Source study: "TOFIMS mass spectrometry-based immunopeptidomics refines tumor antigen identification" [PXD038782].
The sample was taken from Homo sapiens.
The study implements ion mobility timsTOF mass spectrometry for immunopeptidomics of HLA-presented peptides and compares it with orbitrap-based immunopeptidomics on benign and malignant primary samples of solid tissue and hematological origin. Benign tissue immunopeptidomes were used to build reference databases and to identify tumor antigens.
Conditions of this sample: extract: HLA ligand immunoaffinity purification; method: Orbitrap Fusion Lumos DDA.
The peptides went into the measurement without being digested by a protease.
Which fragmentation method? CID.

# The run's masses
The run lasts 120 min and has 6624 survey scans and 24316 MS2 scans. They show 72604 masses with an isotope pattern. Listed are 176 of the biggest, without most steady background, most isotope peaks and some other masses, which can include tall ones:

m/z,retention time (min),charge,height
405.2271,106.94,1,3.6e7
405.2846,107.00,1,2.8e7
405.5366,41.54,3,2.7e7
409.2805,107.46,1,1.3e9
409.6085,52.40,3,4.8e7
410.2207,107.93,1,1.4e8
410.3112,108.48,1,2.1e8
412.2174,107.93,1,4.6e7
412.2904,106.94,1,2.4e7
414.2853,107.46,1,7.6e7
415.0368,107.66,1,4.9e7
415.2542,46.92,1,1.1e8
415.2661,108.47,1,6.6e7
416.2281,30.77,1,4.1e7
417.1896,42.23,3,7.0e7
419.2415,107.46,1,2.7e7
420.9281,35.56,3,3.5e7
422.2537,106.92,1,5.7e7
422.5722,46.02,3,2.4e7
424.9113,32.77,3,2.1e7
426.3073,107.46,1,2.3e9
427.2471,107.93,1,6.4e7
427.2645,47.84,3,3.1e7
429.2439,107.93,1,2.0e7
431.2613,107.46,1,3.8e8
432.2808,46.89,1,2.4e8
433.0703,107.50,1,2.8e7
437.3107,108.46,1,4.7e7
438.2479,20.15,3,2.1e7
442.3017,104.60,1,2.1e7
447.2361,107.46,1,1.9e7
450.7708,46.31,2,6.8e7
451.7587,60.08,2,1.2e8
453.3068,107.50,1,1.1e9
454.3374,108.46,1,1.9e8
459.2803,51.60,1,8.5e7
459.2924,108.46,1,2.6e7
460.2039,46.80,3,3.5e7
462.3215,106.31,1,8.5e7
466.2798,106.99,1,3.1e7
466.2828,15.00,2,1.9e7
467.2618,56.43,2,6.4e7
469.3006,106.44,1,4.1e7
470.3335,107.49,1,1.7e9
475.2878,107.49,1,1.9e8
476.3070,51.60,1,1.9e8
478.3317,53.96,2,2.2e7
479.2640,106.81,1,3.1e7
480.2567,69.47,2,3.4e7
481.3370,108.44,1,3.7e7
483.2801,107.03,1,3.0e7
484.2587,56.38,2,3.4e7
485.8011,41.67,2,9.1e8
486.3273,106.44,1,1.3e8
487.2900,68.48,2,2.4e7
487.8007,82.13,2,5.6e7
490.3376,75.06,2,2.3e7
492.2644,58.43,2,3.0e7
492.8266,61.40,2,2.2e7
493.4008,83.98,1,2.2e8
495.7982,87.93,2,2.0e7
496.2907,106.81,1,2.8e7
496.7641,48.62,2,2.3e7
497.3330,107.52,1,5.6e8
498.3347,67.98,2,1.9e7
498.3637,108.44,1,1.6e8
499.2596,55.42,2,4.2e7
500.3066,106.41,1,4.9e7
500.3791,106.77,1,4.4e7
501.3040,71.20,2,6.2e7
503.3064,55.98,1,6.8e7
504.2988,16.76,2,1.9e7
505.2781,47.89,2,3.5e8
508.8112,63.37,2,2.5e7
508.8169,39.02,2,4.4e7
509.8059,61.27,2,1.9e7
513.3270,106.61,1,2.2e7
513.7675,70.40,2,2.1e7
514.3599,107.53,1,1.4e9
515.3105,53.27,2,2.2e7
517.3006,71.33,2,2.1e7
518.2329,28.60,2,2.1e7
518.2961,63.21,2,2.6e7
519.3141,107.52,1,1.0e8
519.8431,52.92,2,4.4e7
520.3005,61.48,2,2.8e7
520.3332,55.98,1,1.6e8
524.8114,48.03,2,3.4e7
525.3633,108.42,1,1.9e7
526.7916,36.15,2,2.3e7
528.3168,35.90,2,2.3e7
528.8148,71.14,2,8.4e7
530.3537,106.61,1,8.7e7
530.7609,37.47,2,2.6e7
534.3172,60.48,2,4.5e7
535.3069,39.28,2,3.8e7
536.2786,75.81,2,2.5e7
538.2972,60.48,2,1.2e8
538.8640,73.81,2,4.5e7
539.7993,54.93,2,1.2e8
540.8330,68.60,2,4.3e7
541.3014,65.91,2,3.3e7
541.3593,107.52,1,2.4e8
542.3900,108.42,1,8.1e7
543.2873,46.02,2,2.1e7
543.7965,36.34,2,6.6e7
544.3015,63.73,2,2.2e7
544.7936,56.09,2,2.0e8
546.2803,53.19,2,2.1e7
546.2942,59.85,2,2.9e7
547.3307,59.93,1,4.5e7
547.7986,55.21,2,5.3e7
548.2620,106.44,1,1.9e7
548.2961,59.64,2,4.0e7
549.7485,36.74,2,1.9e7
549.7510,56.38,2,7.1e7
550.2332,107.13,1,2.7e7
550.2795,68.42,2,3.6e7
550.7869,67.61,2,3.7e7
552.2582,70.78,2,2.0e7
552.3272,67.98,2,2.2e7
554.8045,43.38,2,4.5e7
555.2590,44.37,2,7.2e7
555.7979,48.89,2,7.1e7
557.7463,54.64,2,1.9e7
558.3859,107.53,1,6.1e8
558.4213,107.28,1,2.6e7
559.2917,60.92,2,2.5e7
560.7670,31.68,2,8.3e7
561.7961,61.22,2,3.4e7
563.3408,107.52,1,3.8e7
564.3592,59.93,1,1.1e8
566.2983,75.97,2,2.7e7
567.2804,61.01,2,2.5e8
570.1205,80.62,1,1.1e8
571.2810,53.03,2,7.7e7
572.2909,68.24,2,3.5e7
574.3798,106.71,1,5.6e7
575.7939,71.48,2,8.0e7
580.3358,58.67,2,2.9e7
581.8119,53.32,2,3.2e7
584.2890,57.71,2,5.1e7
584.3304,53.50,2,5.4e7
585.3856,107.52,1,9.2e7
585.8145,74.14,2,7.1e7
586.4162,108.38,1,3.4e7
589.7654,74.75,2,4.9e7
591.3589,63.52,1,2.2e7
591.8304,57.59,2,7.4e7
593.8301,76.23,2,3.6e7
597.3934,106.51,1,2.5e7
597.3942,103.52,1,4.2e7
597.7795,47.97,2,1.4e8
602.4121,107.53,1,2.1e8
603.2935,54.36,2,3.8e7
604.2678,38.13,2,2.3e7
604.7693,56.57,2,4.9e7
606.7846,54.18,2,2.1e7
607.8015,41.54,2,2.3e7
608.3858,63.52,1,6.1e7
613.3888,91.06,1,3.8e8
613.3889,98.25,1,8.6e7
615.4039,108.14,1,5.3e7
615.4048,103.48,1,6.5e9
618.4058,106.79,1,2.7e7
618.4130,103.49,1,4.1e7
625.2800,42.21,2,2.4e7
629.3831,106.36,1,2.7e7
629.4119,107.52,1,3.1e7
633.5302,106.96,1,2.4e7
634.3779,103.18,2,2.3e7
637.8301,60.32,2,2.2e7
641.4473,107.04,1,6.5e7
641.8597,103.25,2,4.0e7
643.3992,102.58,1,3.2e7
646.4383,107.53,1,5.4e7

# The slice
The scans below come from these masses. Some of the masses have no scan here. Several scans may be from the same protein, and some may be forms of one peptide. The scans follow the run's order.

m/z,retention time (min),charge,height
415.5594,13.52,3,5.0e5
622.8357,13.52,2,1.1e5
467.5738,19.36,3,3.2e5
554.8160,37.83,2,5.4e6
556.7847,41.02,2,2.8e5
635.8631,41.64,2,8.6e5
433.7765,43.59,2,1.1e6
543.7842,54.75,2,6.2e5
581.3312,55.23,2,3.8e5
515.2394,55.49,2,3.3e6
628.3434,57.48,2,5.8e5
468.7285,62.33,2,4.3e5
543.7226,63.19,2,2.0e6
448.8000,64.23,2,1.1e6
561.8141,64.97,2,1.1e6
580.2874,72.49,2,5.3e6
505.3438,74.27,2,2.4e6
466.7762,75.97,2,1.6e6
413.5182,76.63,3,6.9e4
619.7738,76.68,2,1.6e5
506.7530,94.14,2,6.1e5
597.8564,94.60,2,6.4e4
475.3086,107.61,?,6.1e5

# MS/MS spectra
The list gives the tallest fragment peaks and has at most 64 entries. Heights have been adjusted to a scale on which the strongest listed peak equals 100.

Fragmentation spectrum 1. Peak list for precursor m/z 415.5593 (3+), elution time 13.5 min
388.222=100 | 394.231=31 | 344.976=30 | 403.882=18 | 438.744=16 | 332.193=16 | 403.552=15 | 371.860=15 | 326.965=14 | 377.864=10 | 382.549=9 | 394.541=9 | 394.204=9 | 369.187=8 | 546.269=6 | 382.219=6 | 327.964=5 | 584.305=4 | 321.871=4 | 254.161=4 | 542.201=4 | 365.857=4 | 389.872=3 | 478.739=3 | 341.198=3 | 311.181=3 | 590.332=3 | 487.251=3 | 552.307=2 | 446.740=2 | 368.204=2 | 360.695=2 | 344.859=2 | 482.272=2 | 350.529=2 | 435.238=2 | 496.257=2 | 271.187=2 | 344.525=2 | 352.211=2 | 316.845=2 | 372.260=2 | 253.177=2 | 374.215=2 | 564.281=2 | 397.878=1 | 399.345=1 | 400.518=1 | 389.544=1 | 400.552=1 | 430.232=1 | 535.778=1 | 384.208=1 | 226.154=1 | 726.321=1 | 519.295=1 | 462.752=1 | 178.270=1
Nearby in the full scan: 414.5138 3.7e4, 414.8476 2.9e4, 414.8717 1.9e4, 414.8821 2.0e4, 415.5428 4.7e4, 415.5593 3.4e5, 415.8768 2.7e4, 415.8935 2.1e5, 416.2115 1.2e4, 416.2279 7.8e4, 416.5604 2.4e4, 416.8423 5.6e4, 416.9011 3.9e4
Peaks accounted for:
y3	435.24
y4	564.28
y5(2+)	360.70
y6(2+)	438.74
y7(2+)	496.26
b2	254.16
b3	369.19
b5(2+)	341.20
y4-H2O	546.27
y6-NH3(2+)	430.23
y7-H2O(2+)	487.25
y8-H2O(2+)	535.78
b5-H2O(2+)	332.19
Proposed sequence: RPDRRERM(+15.99)L (99%)

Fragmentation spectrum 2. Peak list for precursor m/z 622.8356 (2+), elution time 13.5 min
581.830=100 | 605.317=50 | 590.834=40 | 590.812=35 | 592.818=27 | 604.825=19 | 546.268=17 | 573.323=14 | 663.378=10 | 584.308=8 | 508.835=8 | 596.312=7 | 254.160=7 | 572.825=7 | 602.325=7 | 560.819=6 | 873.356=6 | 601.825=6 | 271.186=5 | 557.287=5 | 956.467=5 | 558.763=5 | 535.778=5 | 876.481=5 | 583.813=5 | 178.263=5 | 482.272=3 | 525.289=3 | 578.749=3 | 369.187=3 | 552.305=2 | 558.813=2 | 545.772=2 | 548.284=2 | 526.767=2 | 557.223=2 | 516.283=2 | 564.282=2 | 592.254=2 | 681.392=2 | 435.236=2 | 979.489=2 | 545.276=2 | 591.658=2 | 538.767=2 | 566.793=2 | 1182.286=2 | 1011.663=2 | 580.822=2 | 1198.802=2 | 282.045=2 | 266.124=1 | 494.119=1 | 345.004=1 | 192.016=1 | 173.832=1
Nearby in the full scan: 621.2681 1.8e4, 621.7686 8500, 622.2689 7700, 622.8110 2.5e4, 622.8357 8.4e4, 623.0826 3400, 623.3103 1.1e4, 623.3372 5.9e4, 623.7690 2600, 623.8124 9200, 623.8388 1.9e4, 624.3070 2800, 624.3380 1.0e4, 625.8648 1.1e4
Same neutral mass as scan 1, at another charge and at about the same time. Recurring here: scan 1's b2, b3, y3 and y4.
Peaks accounted for:
y3	435.24
y4	564.28
y6	876.48
b2	254.16
b3	369.19
b4	525.29
b5	681.39
b8(2+)	557.29
y4-H2O	546.27
y8-H2O(2+)	535.78
b5-H2O	663.38
b8-H2O(2+)	548.28
precursor-CH4SO(2+)	590.83
Proposed sequence: RPDRRERM(+15.99)L (90%)

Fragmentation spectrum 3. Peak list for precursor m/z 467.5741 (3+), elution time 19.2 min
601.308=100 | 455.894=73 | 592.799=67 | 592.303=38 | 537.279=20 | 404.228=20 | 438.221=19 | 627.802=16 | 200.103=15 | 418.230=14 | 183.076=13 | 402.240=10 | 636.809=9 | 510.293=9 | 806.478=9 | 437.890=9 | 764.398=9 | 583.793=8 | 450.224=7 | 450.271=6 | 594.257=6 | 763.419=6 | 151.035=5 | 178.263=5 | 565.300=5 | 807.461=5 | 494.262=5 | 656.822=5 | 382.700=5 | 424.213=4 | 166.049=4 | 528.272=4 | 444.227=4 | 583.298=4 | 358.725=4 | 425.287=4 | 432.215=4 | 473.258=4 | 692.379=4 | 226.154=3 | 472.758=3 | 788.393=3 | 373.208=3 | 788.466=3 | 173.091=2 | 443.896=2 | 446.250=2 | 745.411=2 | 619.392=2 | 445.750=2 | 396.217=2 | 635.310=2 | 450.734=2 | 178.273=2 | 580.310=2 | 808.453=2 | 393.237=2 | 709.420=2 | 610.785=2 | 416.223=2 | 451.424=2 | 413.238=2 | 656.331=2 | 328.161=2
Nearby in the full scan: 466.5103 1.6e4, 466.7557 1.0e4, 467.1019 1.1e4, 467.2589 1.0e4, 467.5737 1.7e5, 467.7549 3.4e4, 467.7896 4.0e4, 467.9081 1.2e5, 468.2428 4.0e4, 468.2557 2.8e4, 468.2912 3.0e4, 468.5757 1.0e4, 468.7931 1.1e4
Peaks accounted for:
y6(2+)	404.23
y7(2+)	472.76
y8(2+)	537.28
y9(2+)	601.31
y10(3+)	443.90
b2	200.10
b3	328.16
b5	594.26
b7(2+)	424.21
b10(2+)	627.80
y8-H2O(2+)	528.27
y9-H2O(2+)	592.30
y9-NH3(2+)	592.80
y10-H2O(2+)	656.33
y10-NH3(2+)	656.82
b2-NH3	183.08
y7(2+) iso1	473.26
Proposed sequence: AQQEHPRPYFK (99%)
Probable co-eluting peptide: KPKAPPPSL/2 at m/z 467.79, with b2 226.15, y4 413.24, b4 425.29, y5 510.29, b6 619.39, y7 709.42, y8 806.48

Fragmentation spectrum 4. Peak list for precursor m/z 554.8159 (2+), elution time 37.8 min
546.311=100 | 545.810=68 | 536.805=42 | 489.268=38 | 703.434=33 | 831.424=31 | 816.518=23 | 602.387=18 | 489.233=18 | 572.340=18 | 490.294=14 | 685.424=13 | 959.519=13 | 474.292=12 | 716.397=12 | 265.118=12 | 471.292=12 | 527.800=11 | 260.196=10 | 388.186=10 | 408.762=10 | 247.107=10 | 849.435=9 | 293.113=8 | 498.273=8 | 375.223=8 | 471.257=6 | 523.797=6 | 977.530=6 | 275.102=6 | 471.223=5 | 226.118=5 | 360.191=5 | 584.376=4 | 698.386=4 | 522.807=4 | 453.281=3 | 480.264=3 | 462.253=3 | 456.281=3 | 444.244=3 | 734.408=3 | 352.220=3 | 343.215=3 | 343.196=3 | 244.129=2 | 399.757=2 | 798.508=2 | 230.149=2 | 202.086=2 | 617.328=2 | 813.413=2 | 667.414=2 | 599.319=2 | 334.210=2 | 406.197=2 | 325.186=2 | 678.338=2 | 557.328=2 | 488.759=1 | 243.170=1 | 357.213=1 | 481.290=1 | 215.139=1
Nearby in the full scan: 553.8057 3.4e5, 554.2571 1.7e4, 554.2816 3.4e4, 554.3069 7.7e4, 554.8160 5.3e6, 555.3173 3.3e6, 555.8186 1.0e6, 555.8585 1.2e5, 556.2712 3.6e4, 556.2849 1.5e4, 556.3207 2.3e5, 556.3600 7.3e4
Peaks accounted for:
y2	260.20
y3	375.22
y4	474.29
y5	602.39
y6	703.43
y6(2+)	352.22
y7	816.52
y7(2+)	408.76
y8(2+)	490.29
b2	293.11
b3	406.20
b6	734.41
b7	849.44
b8	977.53
b8(2+)	489.27
y2-NH3	243.17
y3-H2O	357.21
y4-H2O	456.28
y5-H2O	584.38
y6-H2O	685.42
y6-H2O(2+)	343.22
y7-H2O	798.51
y7-H2O(2+)	399.76
y8-H2O(2+)	481.29
b2-H2O	275.10
b3-H2O	388.19
b4-H2O	489.23
b5-H2O	617.33
b6-H2O	716.40
b7-H2O	831.42
b8-H2O	959.52
b8-H2O(2+)	480.26
a2	265.12
precursor-H2O(2+)	545.81
internal-LT	215.14
internal-TK	230.15
internal-DK	244.13
internal-KVD	343.20
internal-TKVD	444.24
internal-KVDK	471.29
Proposed sequence: EYLTKVDKL (99%)

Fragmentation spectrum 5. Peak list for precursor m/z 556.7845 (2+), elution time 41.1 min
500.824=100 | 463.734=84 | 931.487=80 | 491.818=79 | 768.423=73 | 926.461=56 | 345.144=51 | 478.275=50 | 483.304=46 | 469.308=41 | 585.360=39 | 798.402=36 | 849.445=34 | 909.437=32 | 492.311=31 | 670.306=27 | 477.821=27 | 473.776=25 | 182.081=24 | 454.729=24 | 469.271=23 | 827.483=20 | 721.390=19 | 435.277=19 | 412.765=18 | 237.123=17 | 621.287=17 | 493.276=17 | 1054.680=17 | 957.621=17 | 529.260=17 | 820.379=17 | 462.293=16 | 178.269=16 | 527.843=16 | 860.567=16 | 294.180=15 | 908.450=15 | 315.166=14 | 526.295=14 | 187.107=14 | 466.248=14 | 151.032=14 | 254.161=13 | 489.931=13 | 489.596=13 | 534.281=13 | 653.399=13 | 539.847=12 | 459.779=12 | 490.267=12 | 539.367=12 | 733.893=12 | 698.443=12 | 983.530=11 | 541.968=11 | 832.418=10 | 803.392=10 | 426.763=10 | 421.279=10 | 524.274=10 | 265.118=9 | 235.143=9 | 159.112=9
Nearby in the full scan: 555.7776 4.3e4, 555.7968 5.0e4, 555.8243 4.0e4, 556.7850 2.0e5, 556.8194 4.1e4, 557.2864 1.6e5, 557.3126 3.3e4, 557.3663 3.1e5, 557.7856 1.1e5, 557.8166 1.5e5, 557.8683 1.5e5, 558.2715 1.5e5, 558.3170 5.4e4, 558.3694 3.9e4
Peaks accounted for:
y1	182.08
y2	345.14
y5	670.31
y6	798.40
y7	926.46
y7(2+)	463.73
b2	187.11
b3	315.17
b6	653.40
b7	768.42
b8	931.49
b8(2+)	466.25
y7-H2O	908.45
y7-NH3	909.44
y7-H2O(2+)	454.73
a2	159.11
Proposed sequence: SVQKPLDYY (99%)

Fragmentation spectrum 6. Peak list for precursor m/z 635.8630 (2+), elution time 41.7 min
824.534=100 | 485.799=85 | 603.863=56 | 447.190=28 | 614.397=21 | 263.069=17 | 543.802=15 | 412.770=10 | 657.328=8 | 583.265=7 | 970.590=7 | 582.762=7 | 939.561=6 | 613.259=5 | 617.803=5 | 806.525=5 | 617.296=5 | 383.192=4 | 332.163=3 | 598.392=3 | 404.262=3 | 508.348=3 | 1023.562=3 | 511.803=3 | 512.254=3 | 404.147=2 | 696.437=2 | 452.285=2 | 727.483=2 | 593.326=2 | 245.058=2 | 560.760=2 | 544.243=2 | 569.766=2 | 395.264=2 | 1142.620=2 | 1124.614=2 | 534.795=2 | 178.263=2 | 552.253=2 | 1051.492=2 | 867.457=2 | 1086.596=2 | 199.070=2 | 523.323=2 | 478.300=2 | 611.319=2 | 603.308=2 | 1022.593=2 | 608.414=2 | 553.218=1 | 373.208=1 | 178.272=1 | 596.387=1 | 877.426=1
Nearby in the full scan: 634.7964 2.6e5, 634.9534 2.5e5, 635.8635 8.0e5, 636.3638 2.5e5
Peaks accounted for:
y3	404.26
y5	614.40
y6	727.48
y7	824.53
y7(2+)	412.77
y8	939.56
y9	1086.60
y9(2+)	543.80
b3	332.16
b4	447.19
b5	544.24
b6	657.33
b8	867.46
b9	1023.56
b10	1124.61
y5-H2O	596.39
y7-H2O	806.53
y9-CH4SO	1022.59
y9-CH4SO(2+)	511.80
y9-H2O(2+)	534.80
b4-CH4SO	383.19
b6-CH4SO	593.33
precursor-CH4SO(2+)	603.86
internal-M(+15.99)D	263.07
Proposed sequence: AIM(+15.99)DPLPLRTK (99%)

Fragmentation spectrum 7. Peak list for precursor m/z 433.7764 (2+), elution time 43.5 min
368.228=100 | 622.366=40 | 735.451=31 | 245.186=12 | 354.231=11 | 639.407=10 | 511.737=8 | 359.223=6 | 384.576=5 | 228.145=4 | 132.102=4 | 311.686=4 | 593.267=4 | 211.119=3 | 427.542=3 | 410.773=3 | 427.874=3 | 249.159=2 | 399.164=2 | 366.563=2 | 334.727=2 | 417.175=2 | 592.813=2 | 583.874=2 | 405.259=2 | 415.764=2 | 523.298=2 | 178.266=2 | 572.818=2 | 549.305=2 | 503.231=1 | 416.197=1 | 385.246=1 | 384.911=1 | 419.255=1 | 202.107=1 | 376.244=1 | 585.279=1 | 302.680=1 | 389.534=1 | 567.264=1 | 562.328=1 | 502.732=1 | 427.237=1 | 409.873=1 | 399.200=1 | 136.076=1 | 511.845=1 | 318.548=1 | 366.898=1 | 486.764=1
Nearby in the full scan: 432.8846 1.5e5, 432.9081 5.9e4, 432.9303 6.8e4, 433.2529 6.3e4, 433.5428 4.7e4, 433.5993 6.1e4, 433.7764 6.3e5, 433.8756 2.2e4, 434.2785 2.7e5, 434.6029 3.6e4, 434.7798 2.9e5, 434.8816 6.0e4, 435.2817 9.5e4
Peaks accounted for:
y1	132.10
y2	245.19
y6	639.41
b2	228.15
b5	523.30
b6	622.37
b6(2+)	311.69
b7	735.45
b7(2+)	368.23
b2-NH3	211.12
b6-H2O(2+)	302.68
b7-H2O(2+)	359.22
Proposed sequence: ARPPTVIL (95%)

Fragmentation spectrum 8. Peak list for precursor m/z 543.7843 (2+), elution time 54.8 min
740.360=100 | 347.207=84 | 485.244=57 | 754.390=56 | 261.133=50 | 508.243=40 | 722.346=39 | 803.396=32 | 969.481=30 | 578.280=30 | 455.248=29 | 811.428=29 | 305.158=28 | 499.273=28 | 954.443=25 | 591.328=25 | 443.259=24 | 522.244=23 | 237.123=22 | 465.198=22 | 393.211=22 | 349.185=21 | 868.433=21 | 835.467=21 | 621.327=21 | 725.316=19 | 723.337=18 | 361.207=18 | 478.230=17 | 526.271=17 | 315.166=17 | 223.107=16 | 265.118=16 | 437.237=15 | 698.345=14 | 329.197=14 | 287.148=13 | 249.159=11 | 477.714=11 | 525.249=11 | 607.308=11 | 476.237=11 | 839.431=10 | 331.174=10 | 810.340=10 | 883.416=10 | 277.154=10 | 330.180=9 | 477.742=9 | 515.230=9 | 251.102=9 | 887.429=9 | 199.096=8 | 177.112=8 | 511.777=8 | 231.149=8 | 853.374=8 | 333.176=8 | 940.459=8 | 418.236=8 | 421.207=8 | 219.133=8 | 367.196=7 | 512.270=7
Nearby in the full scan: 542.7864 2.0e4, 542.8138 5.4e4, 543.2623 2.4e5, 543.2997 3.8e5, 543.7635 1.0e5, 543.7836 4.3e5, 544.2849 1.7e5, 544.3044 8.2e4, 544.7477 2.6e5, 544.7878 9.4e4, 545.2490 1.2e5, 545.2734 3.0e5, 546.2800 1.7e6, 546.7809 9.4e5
Peaks accounted for:
y2	219.13
y3	333.18
y6	740.36
y7	887.43
b3	347.21
b5	591.33
b6	754.39
b7	868.43
b8	969.48
b8(2+)	485.24
y3-H2O	315.17
y4-H2O	478.23
y6-H2O	722.35
y6-NH3	723.34
y8-H2O	940.46
b3-H2O	329.20
b3-NH3	330.18
b8-H2O(2+)	476.24
Proposed sequence: KAFPFYNTV (99%)

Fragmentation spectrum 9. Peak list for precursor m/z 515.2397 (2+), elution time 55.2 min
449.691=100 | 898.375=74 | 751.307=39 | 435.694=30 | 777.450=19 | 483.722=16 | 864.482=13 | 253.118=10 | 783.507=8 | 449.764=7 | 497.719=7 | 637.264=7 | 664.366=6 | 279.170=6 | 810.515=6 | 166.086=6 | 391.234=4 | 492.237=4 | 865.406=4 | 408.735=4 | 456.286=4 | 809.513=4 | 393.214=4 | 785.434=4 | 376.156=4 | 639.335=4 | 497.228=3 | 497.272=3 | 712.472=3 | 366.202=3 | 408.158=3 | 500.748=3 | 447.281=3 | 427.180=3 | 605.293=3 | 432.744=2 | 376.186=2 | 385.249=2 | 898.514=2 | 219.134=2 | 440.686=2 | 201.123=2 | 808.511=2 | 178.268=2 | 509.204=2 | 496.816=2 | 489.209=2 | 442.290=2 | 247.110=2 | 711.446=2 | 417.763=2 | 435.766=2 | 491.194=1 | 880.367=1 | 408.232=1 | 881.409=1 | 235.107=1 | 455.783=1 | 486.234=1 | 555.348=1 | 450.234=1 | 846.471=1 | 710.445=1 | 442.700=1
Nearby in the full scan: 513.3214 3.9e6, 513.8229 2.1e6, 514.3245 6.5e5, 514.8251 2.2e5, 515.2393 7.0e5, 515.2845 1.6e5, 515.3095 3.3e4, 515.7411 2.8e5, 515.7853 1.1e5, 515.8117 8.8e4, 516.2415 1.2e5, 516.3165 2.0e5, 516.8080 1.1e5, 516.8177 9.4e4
Peaks accounted for:
y2	279.17
y3	393.21
b3	408.16
b4	509.20
b5	637.26
b6	751.31
b7	898.38
y3-NH3	376.19
y5-NH3	605.29
y7-NH3	865.41
b4-H2O	491.19
b7-H2O	880.37
Proposed sequence: M(+15.99)PYTQNFI (99%)

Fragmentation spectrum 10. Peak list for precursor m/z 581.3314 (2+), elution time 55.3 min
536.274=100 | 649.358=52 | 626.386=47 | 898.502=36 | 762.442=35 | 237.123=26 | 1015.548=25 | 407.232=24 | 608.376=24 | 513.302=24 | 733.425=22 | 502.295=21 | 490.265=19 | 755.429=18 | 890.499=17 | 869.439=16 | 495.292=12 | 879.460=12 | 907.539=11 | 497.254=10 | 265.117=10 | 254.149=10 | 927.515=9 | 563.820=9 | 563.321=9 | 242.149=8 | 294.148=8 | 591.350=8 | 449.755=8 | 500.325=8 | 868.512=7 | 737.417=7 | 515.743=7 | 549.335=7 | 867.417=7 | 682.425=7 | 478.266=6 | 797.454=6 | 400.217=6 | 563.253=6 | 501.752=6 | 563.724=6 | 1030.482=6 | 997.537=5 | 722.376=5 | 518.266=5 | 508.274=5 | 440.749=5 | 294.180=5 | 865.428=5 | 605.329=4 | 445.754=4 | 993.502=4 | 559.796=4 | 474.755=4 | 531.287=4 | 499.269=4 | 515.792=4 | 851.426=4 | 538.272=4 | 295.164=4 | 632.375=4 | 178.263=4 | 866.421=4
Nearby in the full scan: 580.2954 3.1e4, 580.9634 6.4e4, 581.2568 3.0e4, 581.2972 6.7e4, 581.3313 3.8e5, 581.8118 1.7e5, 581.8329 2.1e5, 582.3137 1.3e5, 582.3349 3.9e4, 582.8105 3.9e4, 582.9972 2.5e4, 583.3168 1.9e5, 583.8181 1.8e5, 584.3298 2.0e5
Peaks accounted for:
y2	294.15
y3	407.23
y4	536.27
y5	649.36
y6	762.44
y7	890.50
y7(2+)	445.75
y8(2+)	502.30
b4	400.22
b5	513.30
b6	626.39
b7	755.43
b8	868.51
b9	1015.55
y4-H2O	518.27
b3-H2O	254.15
b5-H2O	495.29
b6-H2O	608.38
b7-H2O	737.42
b9-H2O	997.54
precursor-CH4SO(2+)	549.34
internal-IQ	242.15
Proposed sequence: GTIQLLEIM(+15.99)K (99%)

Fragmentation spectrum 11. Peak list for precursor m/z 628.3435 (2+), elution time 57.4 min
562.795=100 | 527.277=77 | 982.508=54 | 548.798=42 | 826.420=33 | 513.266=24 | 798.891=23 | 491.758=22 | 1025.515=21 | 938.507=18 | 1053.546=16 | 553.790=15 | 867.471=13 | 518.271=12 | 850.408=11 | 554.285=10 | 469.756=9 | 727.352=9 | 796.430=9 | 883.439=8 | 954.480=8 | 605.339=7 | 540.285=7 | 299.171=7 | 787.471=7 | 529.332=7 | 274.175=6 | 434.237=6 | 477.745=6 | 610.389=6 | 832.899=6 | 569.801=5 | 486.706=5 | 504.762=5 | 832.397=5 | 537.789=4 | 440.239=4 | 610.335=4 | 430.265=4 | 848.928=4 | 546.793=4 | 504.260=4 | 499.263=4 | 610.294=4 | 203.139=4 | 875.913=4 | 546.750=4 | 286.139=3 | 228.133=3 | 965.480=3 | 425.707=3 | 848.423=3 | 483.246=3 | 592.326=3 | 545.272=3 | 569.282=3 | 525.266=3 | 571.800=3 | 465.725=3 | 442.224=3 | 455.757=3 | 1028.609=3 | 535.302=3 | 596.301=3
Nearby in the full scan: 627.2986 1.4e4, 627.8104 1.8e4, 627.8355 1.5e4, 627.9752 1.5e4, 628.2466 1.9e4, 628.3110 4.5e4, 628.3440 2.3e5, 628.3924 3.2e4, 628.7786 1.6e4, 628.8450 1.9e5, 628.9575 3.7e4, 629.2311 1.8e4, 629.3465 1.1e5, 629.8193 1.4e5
Peaks accounted for:
y2	203.14
y3	274.18
y5	430.27
y6	529.33
y11(2+)	535.30
b3	440.24
b4	569.28
b6	727.35
b7	826.42
b8	883.44
b8(2+)	442.22
b9	982.51
b9(2+)	491.76
b10	1053.55
b10(2+)	527.28
b11(2+)	562.80
b9-NH3	965.48
b9-NH3(2+)	483.25
b10-H2O(2+)	518.27
b11-H2O(2+)	553.79
b11-NH3(2+)	554.29
internal-AVG	228.13
internal-GVAA	299.17
Proposed sequence: WPRESAVGVAAL (99%)

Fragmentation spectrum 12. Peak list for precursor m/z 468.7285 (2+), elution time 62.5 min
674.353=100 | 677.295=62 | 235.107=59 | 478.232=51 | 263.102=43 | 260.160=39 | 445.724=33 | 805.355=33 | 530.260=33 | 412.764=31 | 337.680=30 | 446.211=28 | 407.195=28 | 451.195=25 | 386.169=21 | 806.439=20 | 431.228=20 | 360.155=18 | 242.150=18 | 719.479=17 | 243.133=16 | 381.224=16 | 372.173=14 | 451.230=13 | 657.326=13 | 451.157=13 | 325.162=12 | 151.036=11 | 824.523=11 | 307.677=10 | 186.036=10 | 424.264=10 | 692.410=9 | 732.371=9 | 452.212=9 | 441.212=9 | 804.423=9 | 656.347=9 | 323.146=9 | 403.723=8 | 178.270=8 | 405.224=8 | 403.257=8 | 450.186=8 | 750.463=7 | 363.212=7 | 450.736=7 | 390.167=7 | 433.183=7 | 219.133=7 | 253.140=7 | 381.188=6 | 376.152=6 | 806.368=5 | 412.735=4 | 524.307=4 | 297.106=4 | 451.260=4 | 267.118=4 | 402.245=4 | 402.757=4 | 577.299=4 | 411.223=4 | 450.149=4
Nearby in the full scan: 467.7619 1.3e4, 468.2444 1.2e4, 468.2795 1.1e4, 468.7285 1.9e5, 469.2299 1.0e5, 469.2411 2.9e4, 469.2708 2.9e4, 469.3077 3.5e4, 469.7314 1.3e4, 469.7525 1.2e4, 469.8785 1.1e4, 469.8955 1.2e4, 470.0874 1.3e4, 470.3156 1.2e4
Peaks accounted for:
y2	260.16
y3	407.20
y4	478.23
y5	577.30
y6	674.35
b2	263.10
b3	360.16
b5	530.26
b6	677.30
b7	805.36
y2-H2O	242.15
y2-NH3	243.13
y3-NH3	390.17
y6-NH3	657.33
b4-H2O	441.21
a2	235.11
Proposed sequence: DFPVAM(+15.99)QI (99%)

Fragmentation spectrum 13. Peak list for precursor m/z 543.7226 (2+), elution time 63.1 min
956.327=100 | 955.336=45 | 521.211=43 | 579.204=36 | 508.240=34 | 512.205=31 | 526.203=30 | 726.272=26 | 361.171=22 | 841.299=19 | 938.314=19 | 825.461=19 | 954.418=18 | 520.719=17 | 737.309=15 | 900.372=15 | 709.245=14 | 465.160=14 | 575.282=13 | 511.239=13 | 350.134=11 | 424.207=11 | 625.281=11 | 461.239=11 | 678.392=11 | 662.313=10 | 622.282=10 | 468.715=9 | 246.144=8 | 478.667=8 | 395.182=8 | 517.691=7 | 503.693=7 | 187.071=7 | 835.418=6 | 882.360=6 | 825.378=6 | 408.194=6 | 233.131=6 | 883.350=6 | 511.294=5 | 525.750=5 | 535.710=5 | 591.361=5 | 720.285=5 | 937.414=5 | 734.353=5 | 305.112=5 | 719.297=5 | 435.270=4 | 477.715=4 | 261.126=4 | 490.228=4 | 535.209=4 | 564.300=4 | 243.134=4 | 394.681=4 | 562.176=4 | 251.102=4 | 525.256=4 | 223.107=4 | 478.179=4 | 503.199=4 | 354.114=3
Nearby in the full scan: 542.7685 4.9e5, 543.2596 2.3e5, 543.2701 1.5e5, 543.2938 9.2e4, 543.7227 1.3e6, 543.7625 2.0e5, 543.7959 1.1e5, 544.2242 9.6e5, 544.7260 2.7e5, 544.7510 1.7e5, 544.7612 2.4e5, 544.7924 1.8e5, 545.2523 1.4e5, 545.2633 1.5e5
Peaks accounted for:
y2	246.14
y3	361.17
y4	508.24
y5	622.28
y6	737.31
y7	900.37
b2	187.07
b3	350.13
b4	465.16
b5	579.20
b6	726.27
b7	841.30
b8	955.34
y4-H2O	490.23
y6-H2O	719.30
y6-NH3	720.29
y7-H2O	882.36
y7-NH3	883.35
b5-NH3	562.18
b6-NH3	709.25
b8-NH3	938.31
precursor-NH3(2+)	535.21
precursor-NH3(2+) iso1	535.71
Proposed sequence: DAYDNFDNI (99%)

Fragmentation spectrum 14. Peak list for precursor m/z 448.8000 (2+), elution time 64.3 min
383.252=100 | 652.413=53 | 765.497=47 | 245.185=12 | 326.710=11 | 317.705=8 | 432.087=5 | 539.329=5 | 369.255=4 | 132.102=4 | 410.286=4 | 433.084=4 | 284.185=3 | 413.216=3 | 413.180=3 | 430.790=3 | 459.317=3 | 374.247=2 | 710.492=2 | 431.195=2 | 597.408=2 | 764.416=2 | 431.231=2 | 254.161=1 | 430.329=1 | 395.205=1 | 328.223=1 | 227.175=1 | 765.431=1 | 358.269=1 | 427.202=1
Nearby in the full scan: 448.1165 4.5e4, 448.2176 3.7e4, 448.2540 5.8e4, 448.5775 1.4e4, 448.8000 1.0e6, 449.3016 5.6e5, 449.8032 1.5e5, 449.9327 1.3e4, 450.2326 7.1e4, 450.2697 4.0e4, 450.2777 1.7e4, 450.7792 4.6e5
Peaks accounted for:
y1	132.10
y2	245.19
y3	358.27
y4	459.32
b2	254.16
b5	539.33
b6	652.41
b6(2+)	326.71
b7	765.50
b7(2+)	383.25
y2-H2O	227.18
b6-H2O(2+)	317.71
b7-H2O(2+)	374.25
internal-LTL	328.22
Proposed sequence: RPALTLLL (75%) or APRTLLLL (20%)
Different peptides fit this precursor.

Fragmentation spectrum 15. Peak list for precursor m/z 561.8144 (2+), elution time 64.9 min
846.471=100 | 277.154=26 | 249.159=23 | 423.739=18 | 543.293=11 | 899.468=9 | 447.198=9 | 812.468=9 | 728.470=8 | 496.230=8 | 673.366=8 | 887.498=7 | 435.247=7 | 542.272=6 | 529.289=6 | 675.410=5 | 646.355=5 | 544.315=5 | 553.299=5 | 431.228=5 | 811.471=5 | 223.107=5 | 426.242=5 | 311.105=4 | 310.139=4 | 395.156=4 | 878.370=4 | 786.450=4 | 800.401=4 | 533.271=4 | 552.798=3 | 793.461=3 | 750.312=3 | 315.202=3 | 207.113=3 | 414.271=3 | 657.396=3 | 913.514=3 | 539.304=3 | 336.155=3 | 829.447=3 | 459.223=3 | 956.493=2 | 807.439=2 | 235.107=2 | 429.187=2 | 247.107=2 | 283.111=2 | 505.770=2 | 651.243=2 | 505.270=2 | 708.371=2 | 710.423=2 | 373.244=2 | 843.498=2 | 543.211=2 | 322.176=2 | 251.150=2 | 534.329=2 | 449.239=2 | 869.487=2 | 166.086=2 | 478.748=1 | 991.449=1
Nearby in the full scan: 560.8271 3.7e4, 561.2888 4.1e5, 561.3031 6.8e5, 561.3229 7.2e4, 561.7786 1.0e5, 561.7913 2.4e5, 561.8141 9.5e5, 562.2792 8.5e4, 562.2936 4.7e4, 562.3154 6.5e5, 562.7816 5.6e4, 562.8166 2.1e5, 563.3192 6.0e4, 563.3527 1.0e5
Peaks accounted for:
y1	166.09
y3	395.16
y7	846.47
y7(2+)	423.74
y8(2+)	505.27
b2	277.15
b6	728.47
b7	843.50
y7-NH3	829.45
a2	249.16
precursor-NH3(2+)	553.30
y8(2+) iso1	505.77
Proposed sequence: IYPKLLDNF (99%)
Probable co-eluting peptide: M(+15.99)YTKLFVGF/2 at m/z 561.29, with y2 223.11, b2 311.11, y3 322.18, y6 710.42, b6 800.40, y7 811.47, b7 899.47, b8 956.49

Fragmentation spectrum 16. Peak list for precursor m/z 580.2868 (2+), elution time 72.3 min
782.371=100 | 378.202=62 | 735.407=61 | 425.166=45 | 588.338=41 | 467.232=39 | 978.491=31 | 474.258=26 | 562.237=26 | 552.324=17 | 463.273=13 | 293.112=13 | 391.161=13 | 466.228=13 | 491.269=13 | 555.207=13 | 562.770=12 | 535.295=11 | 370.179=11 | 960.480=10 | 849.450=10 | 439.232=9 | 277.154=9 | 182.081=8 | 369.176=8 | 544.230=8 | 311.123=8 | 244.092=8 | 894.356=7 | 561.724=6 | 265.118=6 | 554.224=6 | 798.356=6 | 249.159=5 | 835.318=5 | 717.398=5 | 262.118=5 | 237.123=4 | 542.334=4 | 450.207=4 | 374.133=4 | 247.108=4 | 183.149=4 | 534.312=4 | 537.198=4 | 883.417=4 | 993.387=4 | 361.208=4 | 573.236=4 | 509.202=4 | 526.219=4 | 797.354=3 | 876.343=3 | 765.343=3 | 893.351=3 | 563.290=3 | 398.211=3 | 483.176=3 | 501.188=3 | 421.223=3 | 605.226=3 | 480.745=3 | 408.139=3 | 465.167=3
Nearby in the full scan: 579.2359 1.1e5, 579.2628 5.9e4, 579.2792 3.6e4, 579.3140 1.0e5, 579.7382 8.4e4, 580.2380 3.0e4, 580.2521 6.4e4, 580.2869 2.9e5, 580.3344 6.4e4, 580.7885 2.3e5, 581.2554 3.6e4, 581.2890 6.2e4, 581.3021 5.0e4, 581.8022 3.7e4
Peaks accounted for:
y1	182.08
y2	311.12
y3	425.17
y6	782.37
y7	883.42
b2	277.15
b3	378.20
b5	588.34
b6	735.41
b7	849.45
b8	978.49
y2-H2O	293.11
y3-NH3	408.14
y4-H2O	554.22
y4-NH3	555.21
y6-NH3	765.34
b6-H2O	717.40
b8-H2O	960.48
a2	249.16
internal-YT-CO	237.12
internal-NE	244.09
internal-YT-H2O	247.11
internal-FN	262.12
internal-YT	265.12
internal-FNE	391.16
Proposed sequence: IYTPIFNEY (99%)

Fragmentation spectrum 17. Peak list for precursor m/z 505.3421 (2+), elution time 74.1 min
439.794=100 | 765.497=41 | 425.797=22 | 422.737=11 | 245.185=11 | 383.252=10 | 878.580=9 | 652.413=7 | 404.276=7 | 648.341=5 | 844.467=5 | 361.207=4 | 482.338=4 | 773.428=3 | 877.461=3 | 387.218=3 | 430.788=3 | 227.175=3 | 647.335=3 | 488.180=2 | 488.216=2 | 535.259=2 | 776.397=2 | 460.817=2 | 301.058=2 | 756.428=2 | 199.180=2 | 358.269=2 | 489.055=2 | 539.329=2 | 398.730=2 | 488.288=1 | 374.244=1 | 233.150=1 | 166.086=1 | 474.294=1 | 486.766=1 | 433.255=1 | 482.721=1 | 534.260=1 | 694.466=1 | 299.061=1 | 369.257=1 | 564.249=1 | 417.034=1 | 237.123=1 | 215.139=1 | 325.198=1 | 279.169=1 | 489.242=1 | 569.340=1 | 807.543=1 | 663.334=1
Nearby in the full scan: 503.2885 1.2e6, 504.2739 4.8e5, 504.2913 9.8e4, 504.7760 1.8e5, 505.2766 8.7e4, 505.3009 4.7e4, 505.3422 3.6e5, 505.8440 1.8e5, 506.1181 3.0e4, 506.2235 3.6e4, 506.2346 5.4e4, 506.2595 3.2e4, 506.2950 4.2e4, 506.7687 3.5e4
Peaks accounted for:
y2	245.19
y3	358.27
b3	325.20
b5	539.33
b6	652.41
b7	765.50
b7(2+)	383.25
b8	878.58
b8(2+)	439.79
y2-H2O	227.18
y8-H2O(2+)	460.82
b7-H2O(2+)	374.24
b8-H2O(2+)	430.79
internal-TL	215.14
Proposed sequence: APRTLLLLL (75%) or RPALTLLLL (15%)
Different peptides fit this precursor.

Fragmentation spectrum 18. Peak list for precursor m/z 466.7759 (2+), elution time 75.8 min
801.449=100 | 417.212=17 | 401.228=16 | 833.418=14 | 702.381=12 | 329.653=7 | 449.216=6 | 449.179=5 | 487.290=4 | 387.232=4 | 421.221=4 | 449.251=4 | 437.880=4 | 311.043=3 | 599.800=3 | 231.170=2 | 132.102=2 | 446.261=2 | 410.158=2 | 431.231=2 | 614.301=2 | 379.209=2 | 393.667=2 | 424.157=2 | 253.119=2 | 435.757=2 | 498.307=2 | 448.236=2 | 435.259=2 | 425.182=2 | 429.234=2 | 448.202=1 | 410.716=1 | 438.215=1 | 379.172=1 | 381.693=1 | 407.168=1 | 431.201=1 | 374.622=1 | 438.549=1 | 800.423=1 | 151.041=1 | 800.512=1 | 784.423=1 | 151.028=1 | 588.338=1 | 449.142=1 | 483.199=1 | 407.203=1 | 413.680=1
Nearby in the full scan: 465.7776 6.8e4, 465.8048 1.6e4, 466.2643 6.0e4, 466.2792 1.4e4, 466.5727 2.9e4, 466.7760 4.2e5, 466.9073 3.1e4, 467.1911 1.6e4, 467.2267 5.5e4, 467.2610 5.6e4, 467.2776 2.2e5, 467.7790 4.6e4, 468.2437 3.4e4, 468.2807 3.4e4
Peaks accounted for:
y1	132.10
y2	231.17
y4	446.26
b4	487.29
b5	588.34
b6	702.38
b7	801.45
y4-NH3	429.23
b7-NH3	784.42
Proposed sequence: IPYITNVL (95%)

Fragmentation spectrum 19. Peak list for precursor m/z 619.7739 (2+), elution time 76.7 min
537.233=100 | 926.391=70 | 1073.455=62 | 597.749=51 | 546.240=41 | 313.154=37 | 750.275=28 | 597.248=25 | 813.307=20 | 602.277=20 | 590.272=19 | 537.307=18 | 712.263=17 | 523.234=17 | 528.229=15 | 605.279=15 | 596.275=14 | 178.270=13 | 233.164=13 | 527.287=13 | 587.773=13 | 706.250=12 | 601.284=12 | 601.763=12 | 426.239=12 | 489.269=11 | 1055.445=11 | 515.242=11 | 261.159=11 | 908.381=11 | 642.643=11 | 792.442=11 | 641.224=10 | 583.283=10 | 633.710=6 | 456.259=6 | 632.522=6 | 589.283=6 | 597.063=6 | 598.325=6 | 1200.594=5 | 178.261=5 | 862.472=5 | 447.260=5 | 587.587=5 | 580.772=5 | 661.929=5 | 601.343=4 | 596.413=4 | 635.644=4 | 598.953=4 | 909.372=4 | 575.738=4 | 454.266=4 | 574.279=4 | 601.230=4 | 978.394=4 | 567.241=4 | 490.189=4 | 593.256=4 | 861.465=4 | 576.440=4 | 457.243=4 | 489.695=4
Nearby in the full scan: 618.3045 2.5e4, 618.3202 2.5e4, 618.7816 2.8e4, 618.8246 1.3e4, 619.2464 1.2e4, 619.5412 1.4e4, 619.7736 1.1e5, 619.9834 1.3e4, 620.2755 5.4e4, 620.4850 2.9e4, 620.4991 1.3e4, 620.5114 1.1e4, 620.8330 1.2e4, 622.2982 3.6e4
Peaks accounted for:
y2	313.15
y3	426.24
y4	527.29
y5	598.33
b5	641.22
b6	712.26
b7	813.31
b8	926.39
b9	1073.46
b8-H2O	908.38
b8-NH3	909.37
b9-H2O	1055.45
precursor-CH4SO(2+)	587.77
Proposed sequence: TYNDM(+15.99)ATLFF (99%)

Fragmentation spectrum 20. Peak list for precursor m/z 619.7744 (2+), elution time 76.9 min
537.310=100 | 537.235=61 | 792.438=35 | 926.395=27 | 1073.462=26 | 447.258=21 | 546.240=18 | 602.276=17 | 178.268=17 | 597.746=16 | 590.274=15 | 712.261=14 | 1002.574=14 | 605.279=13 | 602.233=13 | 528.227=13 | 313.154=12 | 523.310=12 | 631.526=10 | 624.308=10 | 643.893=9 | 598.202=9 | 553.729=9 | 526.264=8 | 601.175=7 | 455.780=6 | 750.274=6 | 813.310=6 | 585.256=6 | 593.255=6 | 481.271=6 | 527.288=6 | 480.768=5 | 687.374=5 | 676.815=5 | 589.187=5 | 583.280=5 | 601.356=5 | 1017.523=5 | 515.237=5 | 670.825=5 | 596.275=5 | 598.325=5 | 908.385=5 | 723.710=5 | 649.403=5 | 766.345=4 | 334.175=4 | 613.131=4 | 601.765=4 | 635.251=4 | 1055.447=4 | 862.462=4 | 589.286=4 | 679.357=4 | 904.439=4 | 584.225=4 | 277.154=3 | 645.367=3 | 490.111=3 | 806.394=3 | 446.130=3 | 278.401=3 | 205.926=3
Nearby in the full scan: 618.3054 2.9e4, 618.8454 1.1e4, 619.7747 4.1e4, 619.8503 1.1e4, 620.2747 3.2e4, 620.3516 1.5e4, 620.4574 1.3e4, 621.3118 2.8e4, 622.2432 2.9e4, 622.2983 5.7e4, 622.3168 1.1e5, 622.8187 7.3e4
Same precursor as scan 19 and at about the same time. Shared peaks include that scan's b6, b7, b8, b9, y2, y4 and y5.
Peaks accounted for:
y2	313.15
y4	527.29
y5	598.33
b6	712.26
b7	813.31
b8	926.40
b9	1073.46
b8-H2O	908.39
b9-H2O	1055.45
Proposed sequence: TYNDM(+15.99)ATLFF (99%)

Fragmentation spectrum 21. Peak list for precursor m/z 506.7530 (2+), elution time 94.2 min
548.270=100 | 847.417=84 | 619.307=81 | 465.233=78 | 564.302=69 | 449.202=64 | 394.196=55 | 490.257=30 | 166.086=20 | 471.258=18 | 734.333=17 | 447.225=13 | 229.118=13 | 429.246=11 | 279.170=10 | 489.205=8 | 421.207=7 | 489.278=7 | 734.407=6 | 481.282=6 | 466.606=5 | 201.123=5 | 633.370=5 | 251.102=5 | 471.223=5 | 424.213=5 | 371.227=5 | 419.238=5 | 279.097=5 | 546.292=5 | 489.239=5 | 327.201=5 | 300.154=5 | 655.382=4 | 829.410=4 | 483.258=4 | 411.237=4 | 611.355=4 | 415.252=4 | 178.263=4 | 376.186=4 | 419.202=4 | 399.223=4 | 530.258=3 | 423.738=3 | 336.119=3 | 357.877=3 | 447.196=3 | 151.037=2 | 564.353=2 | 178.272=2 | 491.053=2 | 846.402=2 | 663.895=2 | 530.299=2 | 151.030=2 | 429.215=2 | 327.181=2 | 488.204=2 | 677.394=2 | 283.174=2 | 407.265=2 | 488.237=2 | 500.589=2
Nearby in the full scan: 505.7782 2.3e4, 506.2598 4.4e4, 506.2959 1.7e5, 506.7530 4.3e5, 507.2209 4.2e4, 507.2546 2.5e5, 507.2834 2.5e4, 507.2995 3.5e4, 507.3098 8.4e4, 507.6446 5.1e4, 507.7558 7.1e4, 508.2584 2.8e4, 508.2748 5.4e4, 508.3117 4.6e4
Peaks accounted for:
y1	166.09
y2	279.17
y3	394.20
y4	465.23
y5	564.30
y7	734.41
b2	279.10
b3	336.12
b4	449.20
b5	548.27
b6	619.31
b7	734.33
b8	847.42
y3-H2O	376.19
y4-H2O	447.23
y5-H2O	546.29
b5-H2O	530.26
b8-H2O	829.41
a2	251.10
a4	421.21
internal-DL-CO	201.12
internal-DL	229.12
internal-ADL	300.15
internal-IVAD	399.22
Proposed sequence: DYGIVADLF (99%)

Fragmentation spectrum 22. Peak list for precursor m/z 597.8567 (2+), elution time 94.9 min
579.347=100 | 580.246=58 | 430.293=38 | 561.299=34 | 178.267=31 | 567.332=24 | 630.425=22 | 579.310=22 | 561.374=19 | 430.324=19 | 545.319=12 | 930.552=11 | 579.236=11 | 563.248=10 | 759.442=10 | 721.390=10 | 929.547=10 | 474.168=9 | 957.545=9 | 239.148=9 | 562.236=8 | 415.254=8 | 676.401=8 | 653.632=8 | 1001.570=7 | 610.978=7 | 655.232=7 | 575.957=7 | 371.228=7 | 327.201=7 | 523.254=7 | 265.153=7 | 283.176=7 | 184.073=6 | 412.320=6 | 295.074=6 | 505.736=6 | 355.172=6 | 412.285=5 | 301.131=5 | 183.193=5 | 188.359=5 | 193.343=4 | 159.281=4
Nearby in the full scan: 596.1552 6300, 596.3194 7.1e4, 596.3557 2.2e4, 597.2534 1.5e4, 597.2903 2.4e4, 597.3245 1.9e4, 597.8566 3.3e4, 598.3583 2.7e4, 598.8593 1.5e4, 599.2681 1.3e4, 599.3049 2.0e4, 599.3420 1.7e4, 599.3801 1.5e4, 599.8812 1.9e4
Peaks accounted for: nothing assigned
Proposed sequence: none found

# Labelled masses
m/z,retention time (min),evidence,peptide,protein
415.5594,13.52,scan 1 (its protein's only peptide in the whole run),RPDRRERM(+15.99)L,CERCAM (rests on one peptide)
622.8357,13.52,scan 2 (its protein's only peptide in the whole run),RPDRRERM(+15.99)L,CERCAM (rests on one peptide)
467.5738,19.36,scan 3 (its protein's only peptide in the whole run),AQQEHPRPYFK,NIPAL2 (rests on one peptide)
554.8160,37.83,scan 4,EYLTKVDKL,CLTC
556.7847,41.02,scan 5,SVQKPLDYY,GALE
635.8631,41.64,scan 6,AIM(+15.99)DPLPLRTK,AHR
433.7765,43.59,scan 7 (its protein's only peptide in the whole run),ARPPTVIL,SPAG4 (rests on one peptide)
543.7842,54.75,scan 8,KAFPFYNTV,NAIP
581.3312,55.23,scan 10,GTIQLLEIM(+15.99)K,GALE
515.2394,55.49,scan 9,M(+15.99)PYTQNFI,AHR
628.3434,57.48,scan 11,WPRESAVGVAAL,NAIP
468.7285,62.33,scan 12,DFPVAM(+15.99)QI,CLTC (or a close relative)
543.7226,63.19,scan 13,DAYDNFDNI,CLTC (or a close relative)
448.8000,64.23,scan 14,RPALTLLL (uncertain),"PLA2G12A, if the peptide is right"
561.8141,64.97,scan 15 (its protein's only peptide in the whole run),IYPKLLDNF,AIG1 (rests on one peptide)
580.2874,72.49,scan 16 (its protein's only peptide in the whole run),IYTPIFNEY,ARL2BP (rests on one peptide)
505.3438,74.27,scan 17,APRTLLLLL (uncertain),-
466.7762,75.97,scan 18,IPYITNVL,CLTC
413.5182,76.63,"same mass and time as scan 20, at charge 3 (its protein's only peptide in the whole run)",TYNDM(+15.99)ATLFF,CLCN6 (rests on one peptide)
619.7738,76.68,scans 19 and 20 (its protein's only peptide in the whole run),TYNDM(+15.99)ATLFF,CLCN6 (rests on one peptide)
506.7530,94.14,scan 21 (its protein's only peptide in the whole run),DYGIVADLF,ETFA (rests on one peptide)
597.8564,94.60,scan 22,not assigned,-
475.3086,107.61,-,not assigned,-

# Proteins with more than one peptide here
- Scans 4, 12, 13 and 18: 4 peptides of Clathrin heavy chain 1 (CLTC, Q00610). These scans cover residues 259-266, 335-342, 1485-1493 and 1605-1613 of its 1675 residues. 2 of the peptides could also come from a close relative.
- Scans 5 and 10: 2 peptides of UDP-glucose 4-epimerase (GALE, Q14376). These scans cover residues 97-105 and 111-120 of its 348 residues.
- Scans 6 and 9: 2 peptides of Aryl hydrocarbon receptor (AHR, P35869). These scans cover residues 422-432 and 694-701 of its 848 residues.
- Scans 8 and 11: 2 peptides of Baculoviral IAP repeat-containing protein 1 (NAIP, Q13075). These scans cover residues 288-299 and 600-608 of its 1403 residues.